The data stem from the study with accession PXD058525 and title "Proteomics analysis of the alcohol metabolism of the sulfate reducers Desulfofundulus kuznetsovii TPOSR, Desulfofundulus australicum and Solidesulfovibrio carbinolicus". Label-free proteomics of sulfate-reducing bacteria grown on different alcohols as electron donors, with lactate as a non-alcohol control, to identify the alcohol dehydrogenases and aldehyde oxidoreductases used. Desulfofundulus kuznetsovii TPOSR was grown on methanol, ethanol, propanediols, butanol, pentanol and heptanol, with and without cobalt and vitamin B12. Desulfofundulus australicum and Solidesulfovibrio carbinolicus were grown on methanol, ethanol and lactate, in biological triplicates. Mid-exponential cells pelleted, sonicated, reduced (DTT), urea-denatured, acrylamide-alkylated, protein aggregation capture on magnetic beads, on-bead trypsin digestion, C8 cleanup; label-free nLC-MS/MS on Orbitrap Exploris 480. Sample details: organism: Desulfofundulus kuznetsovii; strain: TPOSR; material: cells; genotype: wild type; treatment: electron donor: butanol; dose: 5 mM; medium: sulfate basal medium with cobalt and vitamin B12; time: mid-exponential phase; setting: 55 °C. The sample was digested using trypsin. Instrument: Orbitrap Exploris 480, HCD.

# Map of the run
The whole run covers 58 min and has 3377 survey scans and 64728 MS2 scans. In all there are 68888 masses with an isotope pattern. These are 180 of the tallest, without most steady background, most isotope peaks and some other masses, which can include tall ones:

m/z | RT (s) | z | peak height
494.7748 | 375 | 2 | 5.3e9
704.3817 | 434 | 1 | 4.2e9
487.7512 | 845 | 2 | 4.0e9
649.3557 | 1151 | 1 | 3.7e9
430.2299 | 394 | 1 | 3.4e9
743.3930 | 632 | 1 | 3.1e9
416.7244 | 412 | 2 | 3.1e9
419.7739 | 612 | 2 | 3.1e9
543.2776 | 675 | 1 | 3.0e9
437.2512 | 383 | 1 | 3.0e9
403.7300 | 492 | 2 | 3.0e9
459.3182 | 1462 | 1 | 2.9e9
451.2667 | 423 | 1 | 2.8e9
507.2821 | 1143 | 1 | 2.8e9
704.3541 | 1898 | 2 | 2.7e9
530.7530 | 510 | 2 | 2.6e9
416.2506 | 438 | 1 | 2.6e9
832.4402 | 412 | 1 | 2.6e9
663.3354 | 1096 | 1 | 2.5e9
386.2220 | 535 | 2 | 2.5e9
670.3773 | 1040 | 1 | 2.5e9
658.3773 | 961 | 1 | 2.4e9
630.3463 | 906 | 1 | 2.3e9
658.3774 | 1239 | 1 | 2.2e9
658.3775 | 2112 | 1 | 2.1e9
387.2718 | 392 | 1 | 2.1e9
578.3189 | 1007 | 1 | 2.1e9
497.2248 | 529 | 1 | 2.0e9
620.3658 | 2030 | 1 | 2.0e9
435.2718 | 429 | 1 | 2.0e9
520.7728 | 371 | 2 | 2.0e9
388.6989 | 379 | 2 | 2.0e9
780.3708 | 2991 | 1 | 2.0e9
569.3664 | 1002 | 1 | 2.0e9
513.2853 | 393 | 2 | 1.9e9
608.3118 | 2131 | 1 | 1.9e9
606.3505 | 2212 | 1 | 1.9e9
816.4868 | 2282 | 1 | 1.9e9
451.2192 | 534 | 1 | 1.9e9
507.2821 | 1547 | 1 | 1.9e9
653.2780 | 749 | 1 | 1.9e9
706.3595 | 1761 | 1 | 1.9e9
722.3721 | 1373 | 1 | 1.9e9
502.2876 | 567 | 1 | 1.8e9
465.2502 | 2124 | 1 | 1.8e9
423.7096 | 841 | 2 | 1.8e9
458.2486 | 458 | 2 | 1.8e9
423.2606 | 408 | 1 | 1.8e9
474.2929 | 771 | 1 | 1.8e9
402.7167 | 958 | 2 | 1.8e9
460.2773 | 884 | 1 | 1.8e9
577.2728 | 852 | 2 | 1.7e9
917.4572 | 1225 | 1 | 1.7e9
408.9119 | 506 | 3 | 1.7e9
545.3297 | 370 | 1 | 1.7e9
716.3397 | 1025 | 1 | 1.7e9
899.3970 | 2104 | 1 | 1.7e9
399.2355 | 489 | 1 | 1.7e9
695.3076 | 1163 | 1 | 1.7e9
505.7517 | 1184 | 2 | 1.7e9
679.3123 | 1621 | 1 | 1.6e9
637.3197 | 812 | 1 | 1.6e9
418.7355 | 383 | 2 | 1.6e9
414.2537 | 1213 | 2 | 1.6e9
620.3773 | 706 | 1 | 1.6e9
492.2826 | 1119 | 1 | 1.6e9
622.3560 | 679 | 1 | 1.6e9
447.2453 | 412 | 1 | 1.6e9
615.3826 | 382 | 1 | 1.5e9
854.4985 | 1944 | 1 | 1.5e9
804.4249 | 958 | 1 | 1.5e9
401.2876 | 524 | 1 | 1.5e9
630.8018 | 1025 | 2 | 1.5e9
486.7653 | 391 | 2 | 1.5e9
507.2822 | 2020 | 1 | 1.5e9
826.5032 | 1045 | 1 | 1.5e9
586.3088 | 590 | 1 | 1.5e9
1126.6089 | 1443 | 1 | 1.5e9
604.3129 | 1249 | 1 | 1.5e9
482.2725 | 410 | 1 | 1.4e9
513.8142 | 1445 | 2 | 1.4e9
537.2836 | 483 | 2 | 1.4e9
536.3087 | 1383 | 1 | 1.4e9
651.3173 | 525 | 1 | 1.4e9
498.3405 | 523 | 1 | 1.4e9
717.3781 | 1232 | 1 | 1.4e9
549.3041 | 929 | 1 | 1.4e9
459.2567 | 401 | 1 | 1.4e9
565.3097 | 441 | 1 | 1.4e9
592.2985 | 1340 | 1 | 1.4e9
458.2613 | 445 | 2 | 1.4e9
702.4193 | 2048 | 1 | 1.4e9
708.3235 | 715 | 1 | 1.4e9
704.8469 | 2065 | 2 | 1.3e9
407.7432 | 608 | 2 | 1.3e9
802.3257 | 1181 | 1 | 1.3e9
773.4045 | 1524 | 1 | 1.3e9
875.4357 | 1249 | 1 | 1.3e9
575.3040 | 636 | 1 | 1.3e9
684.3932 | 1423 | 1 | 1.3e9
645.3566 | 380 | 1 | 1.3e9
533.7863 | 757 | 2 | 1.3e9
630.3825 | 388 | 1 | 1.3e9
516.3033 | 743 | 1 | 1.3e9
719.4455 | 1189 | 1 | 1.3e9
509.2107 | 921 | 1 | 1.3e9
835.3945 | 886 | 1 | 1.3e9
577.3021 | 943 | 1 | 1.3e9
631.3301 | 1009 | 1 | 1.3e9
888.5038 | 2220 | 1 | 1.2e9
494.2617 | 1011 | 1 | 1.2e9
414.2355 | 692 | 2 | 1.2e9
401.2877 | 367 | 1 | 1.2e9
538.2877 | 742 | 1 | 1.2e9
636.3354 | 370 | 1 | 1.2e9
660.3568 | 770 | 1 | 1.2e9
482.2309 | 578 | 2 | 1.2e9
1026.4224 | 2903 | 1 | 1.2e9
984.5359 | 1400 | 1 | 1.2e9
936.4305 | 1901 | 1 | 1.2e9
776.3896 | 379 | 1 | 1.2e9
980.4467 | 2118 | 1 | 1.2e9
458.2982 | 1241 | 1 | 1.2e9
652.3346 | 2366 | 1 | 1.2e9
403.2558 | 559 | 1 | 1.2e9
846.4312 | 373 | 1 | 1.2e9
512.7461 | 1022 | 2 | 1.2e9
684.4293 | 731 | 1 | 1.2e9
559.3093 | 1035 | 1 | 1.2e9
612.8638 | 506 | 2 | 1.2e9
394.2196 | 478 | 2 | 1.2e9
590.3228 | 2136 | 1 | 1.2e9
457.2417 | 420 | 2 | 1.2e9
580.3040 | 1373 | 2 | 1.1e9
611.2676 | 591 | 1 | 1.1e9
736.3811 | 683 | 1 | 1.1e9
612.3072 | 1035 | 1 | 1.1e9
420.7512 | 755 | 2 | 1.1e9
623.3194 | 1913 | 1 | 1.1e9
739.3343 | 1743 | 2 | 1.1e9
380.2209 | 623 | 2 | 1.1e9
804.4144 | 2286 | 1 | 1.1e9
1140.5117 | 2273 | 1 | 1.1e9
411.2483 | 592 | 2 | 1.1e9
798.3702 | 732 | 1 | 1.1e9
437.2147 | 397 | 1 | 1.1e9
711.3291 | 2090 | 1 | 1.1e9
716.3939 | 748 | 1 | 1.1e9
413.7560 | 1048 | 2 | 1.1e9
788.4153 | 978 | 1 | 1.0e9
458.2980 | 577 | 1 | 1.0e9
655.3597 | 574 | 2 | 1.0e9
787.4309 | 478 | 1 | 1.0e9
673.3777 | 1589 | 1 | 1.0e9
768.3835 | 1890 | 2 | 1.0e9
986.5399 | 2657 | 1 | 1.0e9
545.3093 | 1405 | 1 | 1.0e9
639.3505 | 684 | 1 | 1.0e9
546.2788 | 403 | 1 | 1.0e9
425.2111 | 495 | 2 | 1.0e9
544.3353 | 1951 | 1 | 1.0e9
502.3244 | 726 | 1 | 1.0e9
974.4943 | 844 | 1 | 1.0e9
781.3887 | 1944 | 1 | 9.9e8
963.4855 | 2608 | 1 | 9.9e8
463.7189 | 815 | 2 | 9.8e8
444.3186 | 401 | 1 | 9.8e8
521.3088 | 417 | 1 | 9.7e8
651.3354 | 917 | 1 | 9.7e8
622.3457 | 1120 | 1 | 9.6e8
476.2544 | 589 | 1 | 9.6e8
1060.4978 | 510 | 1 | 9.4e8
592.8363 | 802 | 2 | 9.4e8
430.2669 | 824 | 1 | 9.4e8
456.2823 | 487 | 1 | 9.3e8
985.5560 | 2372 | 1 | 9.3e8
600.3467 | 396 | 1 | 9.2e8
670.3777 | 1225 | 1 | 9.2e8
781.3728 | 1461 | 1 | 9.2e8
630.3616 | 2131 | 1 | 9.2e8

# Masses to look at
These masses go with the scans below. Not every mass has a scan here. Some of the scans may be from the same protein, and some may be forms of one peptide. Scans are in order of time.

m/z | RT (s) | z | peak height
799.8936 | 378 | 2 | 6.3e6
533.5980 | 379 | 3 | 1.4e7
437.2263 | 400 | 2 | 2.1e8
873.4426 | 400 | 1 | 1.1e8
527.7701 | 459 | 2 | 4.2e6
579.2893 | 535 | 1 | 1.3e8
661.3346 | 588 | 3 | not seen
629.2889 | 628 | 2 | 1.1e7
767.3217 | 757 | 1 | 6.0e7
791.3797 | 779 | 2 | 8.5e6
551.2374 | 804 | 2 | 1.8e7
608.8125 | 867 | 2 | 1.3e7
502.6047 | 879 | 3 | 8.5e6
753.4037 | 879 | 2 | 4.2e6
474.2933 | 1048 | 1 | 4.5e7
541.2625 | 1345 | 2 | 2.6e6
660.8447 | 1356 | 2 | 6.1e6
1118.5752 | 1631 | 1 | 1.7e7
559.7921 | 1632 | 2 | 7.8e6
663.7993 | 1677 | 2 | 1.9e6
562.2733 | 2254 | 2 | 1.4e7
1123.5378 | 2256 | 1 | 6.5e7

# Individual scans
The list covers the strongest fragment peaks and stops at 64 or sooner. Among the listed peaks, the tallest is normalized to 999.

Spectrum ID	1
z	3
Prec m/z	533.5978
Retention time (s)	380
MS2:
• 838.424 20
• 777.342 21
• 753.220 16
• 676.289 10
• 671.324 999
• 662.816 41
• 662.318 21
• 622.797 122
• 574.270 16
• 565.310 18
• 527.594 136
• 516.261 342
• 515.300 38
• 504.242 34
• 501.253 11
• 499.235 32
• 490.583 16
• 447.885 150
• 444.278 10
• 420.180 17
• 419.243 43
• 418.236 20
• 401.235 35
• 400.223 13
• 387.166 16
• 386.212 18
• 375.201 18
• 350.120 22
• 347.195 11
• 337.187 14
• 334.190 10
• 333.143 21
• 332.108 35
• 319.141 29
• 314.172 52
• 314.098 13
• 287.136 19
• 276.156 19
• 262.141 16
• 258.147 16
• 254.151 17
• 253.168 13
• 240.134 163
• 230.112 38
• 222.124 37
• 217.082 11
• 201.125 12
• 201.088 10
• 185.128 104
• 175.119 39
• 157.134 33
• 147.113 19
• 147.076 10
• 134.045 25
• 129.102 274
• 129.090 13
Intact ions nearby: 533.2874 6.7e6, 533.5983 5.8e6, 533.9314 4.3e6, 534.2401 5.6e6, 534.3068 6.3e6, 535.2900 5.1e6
Candidates, best first:
1) EKPPRVDTGDEAER, secure
Fragment matches: 175.119: y1; 201.088: int. EA; 217.082: int. DT; 240.134: b2-H2O; 258.147: b2; 287.136: y2-NH3; 337.187: b3-H2O; 375.201: y3; 447.885: y12+++; 490.583: y13+++; 504.242: y4; 527.594: prec-H2O+++; 565.310: int. PPRVD; 574.270: y10++; 622.797: y11++; 662.318: y12-H2O++; 662.816: y12-NH3++; 671.324: y12++; 676.289: y6; 777.342: y7

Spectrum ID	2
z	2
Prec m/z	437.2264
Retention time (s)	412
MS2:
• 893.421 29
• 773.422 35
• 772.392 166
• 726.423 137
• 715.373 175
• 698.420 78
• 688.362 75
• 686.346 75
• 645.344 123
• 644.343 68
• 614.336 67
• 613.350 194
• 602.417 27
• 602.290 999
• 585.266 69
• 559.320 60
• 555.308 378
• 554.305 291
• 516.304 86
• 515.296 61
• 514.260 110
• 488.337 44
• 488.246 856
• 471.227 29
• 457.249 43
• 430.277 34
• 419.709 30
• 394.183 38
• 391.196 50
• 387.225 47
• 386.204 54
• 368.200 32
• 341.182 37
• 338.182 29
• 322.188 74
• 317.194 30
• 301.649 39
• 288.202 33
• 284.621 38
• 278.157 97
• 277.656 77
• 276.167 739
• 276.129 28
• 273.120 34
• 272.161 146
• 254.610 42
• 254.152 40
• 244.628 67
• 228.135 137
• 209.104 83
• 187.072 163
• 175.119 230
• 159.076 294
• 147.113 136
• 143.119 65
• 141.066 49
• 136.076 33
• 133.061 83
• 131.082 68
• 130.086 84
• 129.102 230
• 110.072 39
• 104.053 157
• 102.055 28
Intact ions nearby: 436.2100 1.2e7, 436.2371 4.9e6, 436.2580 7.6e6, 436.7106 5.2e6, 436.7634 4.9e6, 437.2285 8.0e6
Candidates, best first:
1) TGINPDTR, secure
Fragment matches: 131.082: a2; 141.066: b2-H2O; 159.076: b2; 175.119: y1; 228.135: int. IN; 244.628: y4++; 254.152: b3-H2O; 272.161: b3; 276.167: y2; 301.649: y5++; 386.204: b4; 391.196: y3; 488.246: y4; 585.266: y5-NH3; 602.290: y5; 715.373: y6; 772.392: y7

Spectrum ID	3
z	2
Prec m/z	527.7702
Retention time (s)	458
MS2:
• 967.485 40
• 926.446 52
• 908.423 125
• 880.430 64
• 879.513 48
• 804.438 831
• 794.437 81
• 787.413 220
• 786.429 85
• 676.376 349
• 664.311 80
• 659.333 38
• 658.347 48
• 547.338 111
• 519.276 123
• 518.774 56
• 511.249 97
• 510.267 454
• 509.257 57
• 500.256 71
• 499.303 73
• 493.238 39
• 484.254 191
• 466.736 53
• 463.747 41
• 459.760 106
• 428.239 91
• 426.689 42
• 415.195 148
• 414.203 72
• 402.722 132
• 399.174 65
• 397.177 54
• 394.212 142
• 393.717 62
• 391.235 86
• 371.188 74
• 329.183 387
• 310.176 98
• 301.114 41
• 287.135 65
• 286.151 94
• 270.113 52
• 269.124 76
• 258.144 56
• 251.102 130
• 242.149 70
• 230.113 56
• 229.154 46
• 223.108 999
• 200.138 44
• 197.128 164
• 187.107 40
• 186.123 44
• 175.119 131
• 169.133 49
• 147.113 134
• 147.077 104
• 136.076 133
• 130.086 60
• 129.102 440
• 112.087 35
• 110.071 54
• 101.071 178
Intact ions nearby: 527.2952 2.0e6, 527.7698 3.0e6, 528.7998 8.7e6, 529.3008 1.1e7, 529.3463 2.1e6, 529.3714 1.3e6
Candidates, best first:
1) SYQERPFK, secure
Fragment matches: 101.071: immonium Q; 112.087: immonium R-NH3; 129.102: y1-H2O; 130.086: y1-NH3; 136.076: immonium Y; 147.113: y1; 223.108: a2; 251.102: b2; 286.151: int. ER; 391.235: y3; 393.717: y6-H2O++; 394.212: y6-NH3++; 402.722: y6++; 484.254: y7++; 518.774: prec-H2O++; 547.338: y4; 664.311: b5; 676.376: y5; 786.429: y6-H2O; 787.413: y6-NH3; 804.438: y6; 880.430: a7; 908.423: b7; 967.485: y7

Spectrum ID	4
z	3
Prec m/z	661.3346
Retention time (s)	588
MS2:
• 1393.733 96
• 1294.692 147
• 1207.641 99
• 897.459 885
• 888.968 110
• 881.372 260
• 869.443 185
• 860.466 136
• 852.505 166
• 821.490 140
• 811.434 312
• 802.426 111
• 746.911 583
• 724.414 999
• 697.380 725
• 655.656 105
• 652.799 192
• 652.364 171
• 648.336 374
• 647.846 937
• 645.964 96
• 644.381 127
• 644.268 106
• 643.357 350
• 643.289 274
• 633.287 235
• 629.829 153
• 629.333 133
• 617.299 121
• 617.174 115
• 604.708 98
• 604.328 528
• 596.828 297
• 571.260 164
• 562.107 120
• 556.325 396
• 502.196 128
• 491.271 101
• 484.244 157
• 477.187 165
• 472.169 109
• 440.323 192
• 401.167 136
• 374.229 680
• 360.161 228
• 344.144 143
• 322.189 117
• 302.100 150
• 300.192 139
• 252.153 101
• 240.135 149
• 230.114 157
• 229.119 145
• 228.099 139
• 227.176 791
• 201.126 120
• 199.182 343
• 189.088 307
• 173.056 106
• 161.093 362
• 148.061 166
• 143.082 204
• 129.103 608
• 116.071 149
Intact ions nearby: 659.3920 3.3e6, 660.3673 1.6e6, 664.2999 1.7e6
Candidates, best first:
1) STGDEVVSPEEKPAPGQVR, secure
Fragment matches: 161.093: a2; 173.056: int. GD; 189.088: b2; 201.126: int. EV-CO; 228.099: b3-H2O; 229.119: int. EV; 302.100: int. GDE; 344.144: int. DEV; 401.167: int. GDEV; 472.169: b5-H2O; 484.244: int. PEEK; 491.271: y9++; 556.325: y5; 604.328: y11++; 647.846: y12++; 655.656: prec-NH3+++; 697.380: y13++; 724.414: y7; 746.911: y14++; 802.426: y15-H2O++; 811.434: y15++; 852.505: y8; 897.459: y17++; 1207.641: y11; 1294.692: y12; 1393.733: y13

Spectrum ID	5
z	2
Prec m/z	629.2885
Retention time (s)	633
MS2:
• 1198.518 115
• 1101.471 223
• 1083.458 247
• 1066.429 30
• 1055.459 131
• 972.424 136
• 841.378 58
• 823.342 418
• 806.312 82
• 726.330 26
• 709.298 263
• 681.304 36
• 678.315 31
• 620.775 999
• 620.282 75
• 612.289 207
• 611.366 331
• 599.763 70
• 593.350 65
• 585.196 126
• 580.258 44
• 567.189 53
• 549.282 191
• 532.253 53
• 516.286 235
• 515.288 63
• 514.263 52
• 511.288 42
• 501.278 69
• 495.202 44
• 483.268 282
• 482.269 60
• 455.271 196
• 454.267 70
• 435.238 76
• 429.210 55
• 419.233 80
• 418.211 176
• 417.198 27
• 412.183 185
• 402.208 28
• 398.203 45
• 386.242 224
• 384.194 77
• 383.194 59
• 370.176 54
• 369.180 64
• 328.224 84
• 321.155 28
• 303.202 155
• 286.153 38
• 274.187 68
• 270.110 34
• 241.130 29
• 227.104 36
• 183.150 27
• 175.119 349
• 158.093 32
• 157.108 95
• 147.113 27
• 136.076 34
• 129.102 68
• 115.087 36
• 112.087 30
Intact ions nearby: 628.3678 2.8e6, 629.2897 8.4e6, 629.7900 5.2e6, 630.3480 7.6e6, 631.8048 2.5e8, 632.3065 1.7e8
Candidates, best first:
1) REMYENPYR, secure
Fragment matches: 112.087: immonium R-NH3; 136.076: immonium Y; 157.108: y1-H2O; 158.093: y1-NH3; 175.119: y1; 286.153: b2; 321.155: y2-NH3; 412.183: y6-H2O++; 417.198: b3; 418.211: y3-NH3; 435.238: y3; 532.253: y4-NH3; 549.282: y4; 580.258: b4; 620.282: prec-H2O++; 620.775: prec-NH3++; 678.315: y5; 681.304: a5; 709.298: b5; 806.312: b6-NH3; 823.342: b6; 841.378: y6; 972.424: y7; 1055.459: a8; 1066.429: b8-NH3; 1083.458: b8; 1101.471: y8

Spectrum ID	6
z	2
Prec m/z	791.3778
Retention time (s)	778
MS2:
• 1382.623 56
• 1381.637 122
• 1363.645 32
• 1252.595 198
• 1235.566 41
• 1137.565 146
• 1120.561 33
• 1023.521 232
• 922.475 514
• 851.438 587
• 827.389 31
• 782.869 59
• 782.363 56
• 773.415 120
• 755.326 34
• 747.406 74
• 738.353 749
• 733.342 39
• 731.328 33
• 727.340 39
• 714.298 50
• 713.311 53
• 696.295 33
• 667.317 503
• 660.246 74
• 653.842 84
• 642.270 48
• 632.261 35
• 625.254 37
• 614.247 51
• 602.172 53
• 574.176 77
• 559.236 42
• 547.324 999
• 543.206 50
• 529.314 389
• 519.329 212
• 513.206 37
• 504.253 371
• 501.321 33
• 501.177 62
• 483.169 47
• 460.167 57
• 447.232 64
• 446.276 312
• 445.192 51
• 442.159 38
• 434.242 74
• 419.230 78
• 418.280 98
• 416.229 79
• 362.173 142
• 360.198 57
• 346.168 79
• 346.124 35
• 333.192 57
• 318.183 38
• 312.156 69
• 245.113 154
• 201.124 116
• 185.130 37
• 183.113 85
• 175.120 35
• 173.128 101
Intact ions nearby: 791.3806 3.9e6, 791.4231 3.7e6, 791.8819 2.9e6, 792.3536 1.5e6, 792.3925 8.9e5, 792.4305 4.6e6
Candidates, best first:
1) VTEDNTALAYGSGGAR, secure
Fragment matches: 173.128: a2; 175.120: y1; 183.113: b2-H2O; 185.130: int. AL; 201.124: b2; 312.156: b3-H2O; 346.124: int. TED; 360.198: y4; 419.230: int. ALAY; 445.192: b4; 447.232: y5; 460.167: int. TEDN; 504.253: y6; 559.236: b5; 642.270: b6-H2O; 667.317: y7; 713.311: b7-H2O; 714.298: b7-NH3; 731.328: b7; 738.353: y8; 782.869: prec-NH3++; 851.438: y9; 922.475: y10; 1023.521: y11; 1137.565: y12; 1235.566: y13-NH3; 1252.595: y13; 1381.637: y14

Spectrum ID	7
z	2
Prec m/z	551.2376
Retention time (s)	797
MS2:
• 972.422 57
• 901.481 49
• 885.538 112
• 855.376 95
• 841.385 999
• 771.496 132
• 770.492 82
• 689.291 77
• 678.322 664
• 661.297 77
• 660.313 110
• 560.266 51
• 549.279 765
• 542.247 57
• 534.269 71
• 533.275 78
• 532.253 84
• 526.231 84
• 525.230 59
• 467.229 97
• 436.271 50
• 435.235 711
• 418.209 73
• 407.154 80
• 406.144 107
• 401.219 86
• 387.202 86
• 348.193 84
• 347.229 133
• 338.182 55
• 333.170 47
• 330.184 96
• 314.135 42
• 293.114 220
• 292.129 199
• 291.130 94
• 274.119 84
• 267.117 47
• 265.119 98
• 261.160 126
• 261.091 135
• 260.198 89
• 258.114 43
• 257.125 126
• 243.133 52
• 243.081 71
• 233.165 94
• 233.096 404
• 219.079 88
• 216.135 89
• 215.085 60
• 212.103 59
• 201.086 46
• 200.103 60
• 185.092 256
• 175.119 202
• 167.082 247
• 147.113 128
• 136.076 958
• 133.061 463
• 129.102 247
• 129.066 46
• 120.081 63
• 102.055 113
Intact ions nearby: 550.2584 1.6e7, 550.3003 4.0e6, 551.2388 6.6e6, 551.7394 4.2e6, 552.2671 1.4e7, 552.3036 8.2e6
Compared with scan 5, this peptide measures about 156.10 Da lighter. The peaks in common include scan 5's y1, y3, y4, y5, y6 and y7. Shifted by that mass: that scan's b3 to 261.091 (b2 here).
Candidates, best first:
1) EMYENPYR, secure
Fragment matches: 102.055: a1; 136.076: immonium Y; 175.119: y1; 212.103: int. NP; 233.096: a2; 243.081: b2-H2O; 261.091: b2; 265.119: int. YE-CO; 293.114: int. YE; 338.182: y2; 406.144: b3-H2O; 407.154: int. YEN; 418.209: y3-NH3; 435.235: y3; 532.253: y4-NH3; 549.279: y4; 660.313: y5-H2O; 661.297: y5-NH3; 678.322: y5; 841.385: y6; 972.422: y7

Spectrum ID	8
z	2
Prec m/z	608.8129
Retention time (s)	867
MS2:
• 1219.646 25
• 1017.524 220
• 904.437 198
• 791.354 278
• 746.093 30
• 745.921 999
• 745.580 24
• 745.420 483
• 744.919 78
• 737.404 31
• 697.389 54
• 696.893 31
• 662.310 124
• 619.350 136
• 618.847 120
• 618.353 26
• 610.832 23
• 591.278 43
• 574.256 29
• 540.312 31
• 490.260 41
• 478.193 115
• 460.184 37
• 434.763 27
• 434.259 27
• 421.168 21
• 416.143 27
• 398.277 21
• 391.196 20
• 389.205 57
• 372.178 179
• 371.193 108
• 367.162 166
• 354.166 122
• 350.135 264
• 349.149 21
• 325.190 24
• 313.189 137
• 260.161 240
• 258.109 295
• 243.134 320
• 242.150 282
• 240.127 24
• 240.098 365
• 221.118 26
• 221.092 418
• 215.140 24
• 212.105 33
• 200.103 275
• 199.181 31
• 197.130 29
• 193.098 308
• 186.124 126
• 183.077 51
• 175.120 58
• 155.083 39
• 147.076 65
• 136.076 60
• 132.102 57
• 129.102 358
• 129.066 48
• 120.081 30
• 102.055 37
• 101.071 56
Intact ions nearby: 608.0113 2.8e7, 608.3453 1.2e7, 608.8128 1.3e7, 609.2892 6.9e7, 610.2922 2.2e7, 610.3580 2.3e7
Candidates, best first:
1) AQLIEGDVTDR, secure
Fragment matches: 101.071: immonium Q; 102.055: immonium E; 175.120: y1; 183.077: b2-NH3; 200.103: b2; 313.189: b3; 391.196: y3; 490.260: y4; 662.310: y6; 791.354: y7; 904.437: y8; 1017.524: y9

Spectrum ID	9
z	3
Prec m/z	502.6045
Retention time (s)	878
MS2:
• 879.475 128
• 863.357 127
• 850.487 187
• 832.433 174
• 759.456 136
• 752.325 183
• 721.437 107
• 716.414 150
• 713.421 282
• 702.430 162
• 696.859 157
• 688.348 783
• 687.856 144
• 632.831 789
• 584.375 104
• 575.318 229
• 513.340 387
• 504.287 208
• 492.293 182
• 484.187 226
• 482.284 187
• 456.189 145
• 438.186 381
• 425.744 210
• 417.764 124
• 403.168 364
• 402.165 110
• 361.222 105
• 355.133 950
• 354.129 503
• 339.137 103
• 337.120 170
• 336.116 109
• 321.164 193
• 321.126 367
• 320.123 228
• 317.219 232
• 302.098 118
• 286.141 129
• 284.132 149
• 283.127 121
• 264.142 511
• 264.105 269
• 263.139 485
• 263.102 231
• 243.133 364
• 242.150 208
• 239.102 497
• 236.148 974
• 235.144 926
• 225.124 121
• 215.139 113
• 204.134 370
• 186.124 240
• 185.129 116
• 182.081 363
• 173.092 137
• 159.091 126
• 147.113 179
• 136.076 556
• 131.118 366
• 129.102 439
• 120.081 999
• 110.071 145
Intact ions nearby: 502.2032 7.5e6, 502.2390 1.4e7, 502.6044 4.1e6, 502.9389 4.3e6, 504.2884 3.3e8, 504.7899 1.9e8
Candidates, best first:
1) LQDGELHAEPVLGK, secure
Fragment matches: 110.071: immonium H; 129.102: y1-H2O; 147.113: y1; 186.124: y2-H2O; 204.134: y2; 225.124: b2-NH3; 242.150: b2; 302.098: int. DGE; 317.219: y3; 425.744: y8++; 482.284: y9++; 513.340: y5; 575.318: y11++; 632.831: y12++; 687.856: y13-H2O++; 688.348: y13-NH3++; 696.859: y13++; 713.421: y7; 850.487: y8

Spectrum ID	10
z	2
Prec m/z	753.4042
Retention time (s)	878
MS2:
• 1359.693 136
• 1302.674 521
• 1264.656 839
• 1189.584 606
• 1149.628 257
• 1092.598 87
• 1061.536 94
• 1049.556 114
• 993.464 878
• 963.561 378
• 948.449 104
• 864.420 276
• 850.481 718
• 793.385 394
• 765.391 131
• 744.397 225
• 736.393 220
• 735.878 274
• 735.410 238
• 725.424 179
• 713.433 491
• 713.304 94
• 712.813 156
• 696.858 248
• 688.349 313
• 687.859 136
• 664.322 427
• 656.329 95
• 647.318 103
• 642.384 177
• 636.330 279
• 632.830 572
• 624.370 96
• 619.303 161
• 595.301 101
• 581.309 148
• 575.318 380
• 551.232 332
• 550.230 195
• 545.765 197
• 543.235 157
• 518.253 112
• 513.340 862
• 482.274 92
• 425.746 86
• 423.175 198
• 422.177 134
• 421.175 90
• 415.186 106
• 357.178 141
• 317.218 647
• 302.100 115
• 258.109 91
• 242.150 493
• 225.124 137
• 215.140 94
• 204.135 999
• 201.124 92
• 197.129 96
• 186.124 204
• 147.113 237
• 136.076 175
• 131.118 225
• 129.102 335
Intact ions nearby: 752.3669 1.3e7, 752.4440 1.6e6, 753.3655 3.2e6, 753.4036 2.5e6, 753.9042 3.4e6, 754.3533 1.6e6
The same neutral mass as scan 9, in a different charge state and at about the same time. The peaks in common include that scan's y2, y3, y5, y8, y8++, y11++, y12++ and y13++.
Candidates, best first:
1) LQDGELHAEPVLGK, secure
Fragment matches: 129.102: y1-H2O; 147.113: y1; 186.124: y2-H2O; 197.129: int. PV; 204.135: y2; 225.124: b2-NH3; 242.150: b2; 302.100: int. DGE; 317.218: y3; 357.178: b3; 415.186: int. DGEL; 425.746: y8++; 513.340: y5; 543.235: b5; 545.765: b10++; 575.318: y11++; 595.301: b11++; 624.370: y6-H2O; 632.830: y12++; 642.384: y6; 656.329: b6; 687.859: y13-H2O++; 688.349: y13-NH3++; 696.858: y13++; 744.397: prec-H2O++; 765.391: a7; 793.385: b7; 850.481: y8; 864.420: b8; 963.561: y9; 993.464: b9; 1092.598: y10; 1149.628: y11; 1189.584: b11; 1264.656: y12; 1302.674: b12; 1359.693: b13

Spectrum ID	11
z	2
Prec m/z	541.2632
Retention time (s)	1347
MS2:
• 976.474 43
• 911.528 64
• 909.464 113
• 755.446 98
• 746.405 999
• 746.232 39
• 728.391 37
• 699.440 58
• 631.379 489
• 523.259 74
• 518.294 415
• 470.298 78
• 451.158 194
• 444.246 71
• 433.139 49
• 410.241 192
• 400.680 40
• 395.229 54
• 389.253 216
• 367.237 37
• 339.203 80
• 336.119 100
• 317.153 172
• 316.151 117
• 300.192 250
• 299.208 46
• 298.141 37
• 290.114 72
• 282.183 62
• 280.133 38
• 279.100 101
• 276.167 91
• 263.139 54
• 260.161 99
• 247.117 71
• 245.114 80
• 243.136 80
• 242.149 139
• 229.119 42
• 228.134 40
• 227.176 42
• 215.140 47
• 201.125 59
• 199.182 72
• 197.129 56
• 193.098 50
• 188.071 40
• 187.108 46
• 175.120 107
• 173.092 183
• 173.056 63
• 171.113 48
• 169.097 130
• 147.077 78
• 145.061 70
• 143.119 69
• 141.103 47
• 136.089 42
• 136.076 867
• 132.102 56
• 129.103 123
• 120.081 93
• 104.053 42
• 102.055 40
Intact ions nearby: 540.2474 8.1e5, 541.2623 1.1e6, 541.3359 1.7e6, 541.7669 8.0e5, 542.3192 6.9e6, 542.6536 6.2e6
Candidates, best first:
1) DGYDLELTR, secure
Fragment matches: 102.055: immonium E; 136.076: immonium Y; 145.061: a2; 173.056: b2; 175.120: y1; 197.129: int. LT-H2O; 201.125: int. DL-CO; 215.140: int. LT; 229.119: int. DL; 243.136: int. LE; 276.167: y2; 279.100: int. YD; 336.119: b3; 389.253: y3; 433.139: b4-H2O; 518.294: y4; 631.379: y5; 728.391: y6-H2O; 746.405: y6; 909.464: y7

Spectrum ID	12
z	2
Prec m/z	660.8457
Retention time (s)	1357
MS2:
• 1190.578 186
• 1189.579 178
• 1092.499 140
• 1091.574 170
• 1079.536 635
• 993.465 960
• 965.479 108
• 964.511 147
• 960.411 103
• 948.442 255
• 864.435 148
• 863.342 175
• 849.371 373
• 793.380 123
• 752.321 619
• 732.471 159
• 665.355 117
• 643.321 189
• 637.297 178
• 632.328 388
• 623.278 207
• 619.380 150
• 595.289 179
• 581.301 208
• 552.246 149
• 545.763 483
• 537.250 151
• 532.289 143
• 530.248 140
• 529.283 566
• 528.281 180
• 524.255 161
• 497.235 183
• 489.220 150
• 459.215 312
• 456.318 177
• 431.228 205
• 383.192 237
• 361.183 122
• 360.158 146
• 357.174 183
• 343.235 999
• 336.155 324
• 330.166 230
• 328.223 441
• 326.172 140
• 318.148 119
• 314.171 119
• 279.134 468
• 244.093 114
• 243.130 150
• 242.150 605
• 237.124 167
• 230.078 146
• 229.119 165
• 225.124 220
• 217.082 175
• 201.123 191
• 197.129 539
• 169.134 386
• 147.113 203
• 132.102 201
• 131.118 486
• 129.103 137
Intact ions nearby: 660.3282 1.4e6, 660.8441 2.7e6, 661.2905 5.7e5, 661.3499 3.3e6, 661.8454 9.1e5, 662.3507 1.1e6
Compared with scan 9, this peptide measures about 185.11 Da lighter. Shared peaks include scan 9's b2. Moved by the same mass: that scan's y3 to 132.102 (y1 here), y5 to 328.223 (y3 here).
Candidates, best first:
1) LQDGELHAEPVL, secure
Fragment matches: 132.102: y1; 225.124: b2-NH3; 242.150: b2; 326.172: int. EPV; 328.223: y3; 357.174: b3; 497.235: b9++; 537.250: b10-NH3++; 545.763: b10++; 595.289: b11++; 665.355: y6; 793.380: b7; 964.511: y9; 993.465: b9; 1079.536: y10; 1189.579: b11; 1190.578: y11-NH3

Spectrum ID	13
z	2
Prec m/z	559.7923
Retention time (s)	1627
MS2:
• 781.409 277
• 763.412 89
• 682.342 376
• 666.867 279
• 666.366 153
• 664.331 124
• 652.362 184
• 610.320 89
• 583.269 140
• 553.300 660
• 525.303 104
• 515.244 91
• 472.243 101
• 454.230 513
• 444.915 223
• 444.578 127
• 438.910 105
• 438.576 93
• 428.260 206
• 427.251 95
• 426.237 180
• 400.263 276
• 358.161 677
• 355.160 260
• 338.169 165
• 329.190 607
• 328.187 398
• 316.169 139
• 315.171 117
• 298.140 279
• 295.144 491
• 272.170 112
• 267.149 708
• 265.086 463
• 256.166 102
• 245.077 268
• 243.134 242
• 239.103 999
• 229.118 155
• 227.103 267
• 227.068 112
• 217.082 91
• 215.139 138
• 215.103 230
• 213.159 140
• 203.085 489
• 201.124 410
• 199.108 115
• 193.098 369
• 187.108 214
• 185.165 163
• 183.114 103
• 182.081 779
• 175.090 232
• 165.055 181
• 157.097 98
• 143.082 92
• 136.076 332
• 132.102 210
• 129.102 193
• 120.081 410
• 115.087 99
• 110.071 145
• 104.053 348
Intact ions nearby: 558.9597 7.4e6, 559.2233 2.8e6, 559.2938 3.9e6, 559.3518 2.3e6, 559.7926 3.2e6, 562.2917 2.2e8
Candidates, best first:
1) EVPAEGVVVGY, secure
Fragment matches: 136.076: immonium Y; 182.081: y1; 201.124: a2; 229.118: b2; 239.103: y2; 256.166: int. GVV; 298.140: int. PAE; 338.169: y3; 355.160: int. PAEG; 454.230: int. PAEGV; 553.300: int. PAEGVV; 583.269: b6; 664.331: b7-H2O; 682.342: b7; 781.409: b8

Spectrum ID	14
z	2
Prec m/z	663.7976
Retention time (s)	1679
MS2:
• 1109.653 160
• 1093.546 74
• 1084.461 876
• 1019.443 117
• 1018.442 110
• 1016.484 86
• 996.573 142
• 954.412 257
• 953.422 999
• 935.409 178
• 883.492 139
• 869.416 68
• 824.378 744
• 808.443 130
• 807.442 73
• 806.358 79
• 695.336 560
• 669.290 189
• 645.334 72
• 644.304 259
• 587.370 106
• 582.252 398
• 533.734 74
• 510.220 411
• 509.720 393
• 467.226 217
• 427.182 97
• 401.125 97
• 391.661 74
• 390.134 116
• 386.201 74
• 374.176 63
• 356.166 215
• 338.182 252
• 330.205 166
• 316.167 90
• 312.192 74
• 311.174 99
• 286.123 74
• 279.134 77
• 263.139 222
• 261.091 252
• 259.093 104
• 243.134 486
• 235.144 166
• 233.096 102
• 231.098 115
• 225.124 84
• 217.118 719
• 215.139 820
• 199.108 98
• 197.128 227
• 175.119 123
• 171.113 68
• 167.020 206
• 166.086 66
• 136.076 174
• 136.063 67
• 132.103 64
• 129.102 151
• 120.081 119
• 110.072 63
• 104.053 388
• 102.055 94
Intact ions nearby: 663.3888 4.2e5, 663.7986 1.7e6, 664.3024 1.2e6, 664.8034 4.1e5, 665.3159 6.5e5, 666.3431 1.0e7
Candidates, best first:
1) ELMEELDEYR, secure
Fragment matches: 102.055: a1; 104.053: immonium M; 136.076: immonium Y; 175.119: y1; 215.139: a2; 225.124: b2-H2O; 231.098: int. EE-CO; 233.096: int. ME-CO; 243.134: b2; 259.093: int. EE; 261.091: int. ME; 338.182: y2; 356.166: b3-H2O; 374.176: b3; 390.134: int. MEE; 467.226: y3; 533.734: y8-H2O++; 582.252: y4; 695.336: y5; 824.378: y6; 935.409: y7-H2O; 953.422: y7; 1084.461: y8

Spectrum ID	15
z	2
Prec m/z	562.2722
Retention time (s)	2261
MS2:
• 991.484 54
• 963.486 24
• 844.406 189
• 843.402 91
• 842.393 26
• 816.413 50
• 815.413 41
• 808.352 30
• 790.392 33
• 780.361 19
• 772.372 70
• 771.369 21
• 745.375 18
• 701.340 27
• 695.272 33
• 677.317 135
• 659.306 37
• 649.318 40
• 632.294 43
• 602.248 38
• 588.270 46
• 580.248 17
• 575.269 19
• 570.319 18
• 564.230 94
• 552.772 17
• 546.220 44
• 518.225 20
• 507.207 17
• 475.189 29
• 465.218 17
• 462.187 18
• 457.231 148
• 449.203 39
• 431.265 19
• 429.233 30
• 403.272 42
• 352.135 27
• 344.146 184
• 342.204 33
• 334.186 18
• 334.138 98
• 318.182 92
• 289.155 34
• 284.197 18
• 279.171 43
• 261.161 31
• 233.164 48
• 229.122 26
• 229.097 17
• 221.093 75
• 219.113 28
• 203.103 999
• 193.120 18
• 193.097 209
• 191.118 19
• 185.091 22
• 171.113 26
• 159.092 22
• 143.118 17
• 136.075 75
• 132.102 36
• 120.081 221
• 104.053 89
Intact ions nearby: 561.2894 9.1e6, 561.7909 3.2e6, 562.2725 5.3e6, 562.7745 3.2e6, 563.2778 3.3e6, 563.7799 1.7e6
Candidates, best first:
1) GYIDDIIMPS, secure
Fragment matches: 104.053: immonium M; 136.075: immonium Y; 185.091: y2-H2O; 193.097: a2; 203.103: y2; 221.093: b2; 334.138: y3; 342.204: int. DII; 344.146: int. IDD; 449.203: b4; 457.231: int. IDDI; 507.207: int. YIDD; 546.220: b5-H2O; 564.230: b5; 649.318: a6; 659.306: b6-H2O; 677.317: b6; 790.392: b7

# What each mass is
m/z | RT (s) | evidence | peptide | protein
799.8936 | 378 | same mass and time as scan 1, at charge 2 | EKPPRVDTGDEAER | Acetyl-CoA carboxylase, carboxyltransferase component (A0A1M6A4P3)
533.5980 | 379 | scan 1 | EKPPRVDTGDEAER | Acetyl-CoA carboxylase, carboxyltransferase component (A0A1M6A4P3)
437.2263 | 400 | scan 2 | TGINPDTR | rpsM
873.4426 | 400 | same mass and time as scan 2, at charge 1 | TGINPDTR | rpsM
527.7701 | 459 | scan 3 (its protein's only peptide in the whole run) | SYQERPFK | uvrB (rests on one peptide)
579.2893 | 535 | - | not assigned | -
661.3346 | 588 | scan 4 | STGDEVVSPEEKPAPGQVR | Molybdopterin molybdenumtransferase (A0A1M6E9V3)
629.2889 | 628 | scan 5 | REMYENPYR | Acetyl-CoA carboxylase, carboxyltransferase component (A0A1M6A4P3)
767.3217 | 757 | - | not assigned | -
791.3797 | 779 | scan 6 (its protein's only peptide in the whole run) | VTEDNTALAYGSGGAR | Predicted thioesterase (A0A1M4SCR7) (rests on one peptide)
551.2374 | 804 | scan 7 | EMYENPYR | Acetyl-CoA carboxylase, carboxyltransferase component (A0A1M6A4P3)
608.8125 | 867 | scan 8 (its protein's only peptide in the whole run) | AQLIEGDVTDR | Predicted transcriptional regulator with C-terminal CBS domains (A0A1M6ICU8) (rests on one peptide)
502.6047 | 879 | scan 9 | LQDGELHAEPVLGK | Molybdopterin molybdenumtransferase (A0A1M6E9V3)
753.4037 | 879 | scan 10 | LQDGELHAEPVLGK | Molybdopterin molybdenumtransferase (A0A1M6E9V3)
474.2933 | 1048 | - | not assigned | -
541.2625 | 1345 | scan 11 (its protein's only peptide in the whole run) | DGYDLELTR | hisF (rests on one peptide)
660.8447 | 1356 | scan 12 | LQDGELHAEPVL | Molybdopterin molybdenumtransferase (A0A1M6E9V3)
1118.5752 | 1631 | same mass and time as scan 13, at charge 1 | EVPAEGVVVGY | Acetyl-CoA carboxylase, carboxyltransferase component (A0A1M6A4P3)
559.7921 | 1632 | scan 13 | EVPAEGVVVGY | Acetyl-CoA carboxylase, carboxyltransferase component (A0A1M6A4P3)
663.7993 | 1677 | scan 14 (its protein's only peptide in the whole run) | ELMEELDEYR | HepT-like domain-containing protein (A0A1M6K3R2) (rests on one peptide)
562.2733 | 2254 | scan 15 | GYIDDIIMPS | Acetyl-CoA carboxylase, carboxyltransferase component (A0A1M6A4P3)
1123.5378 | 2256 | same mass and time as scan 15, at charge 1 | GYIDDIIMPS | Acetyl-CoA carboxylase, carboxyltransferase component (A0A1M6A4P3)

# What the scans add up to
- Scans 1, 5, 7, 13 and 15: 5 peptides of Acetyl-CoA carboxylase, carboxyltransferase component (SAMN02745219_00002, A0A1M6A4P3, Desulfofundulus thermosubterraneus). These scans cover residues 67-77, 250-263, 461-469 and 474-483 of its 513 residues.
- Scans 4, 9, 10 and 12: 3 peptides of Molybdopterin molybdenumtransferase (SAMN02745219_01156, A0A1M6E9V3, Desulfofundulus thermosubterraneus). These scans cover residues 190-208 and 363-376 of its 410 residues.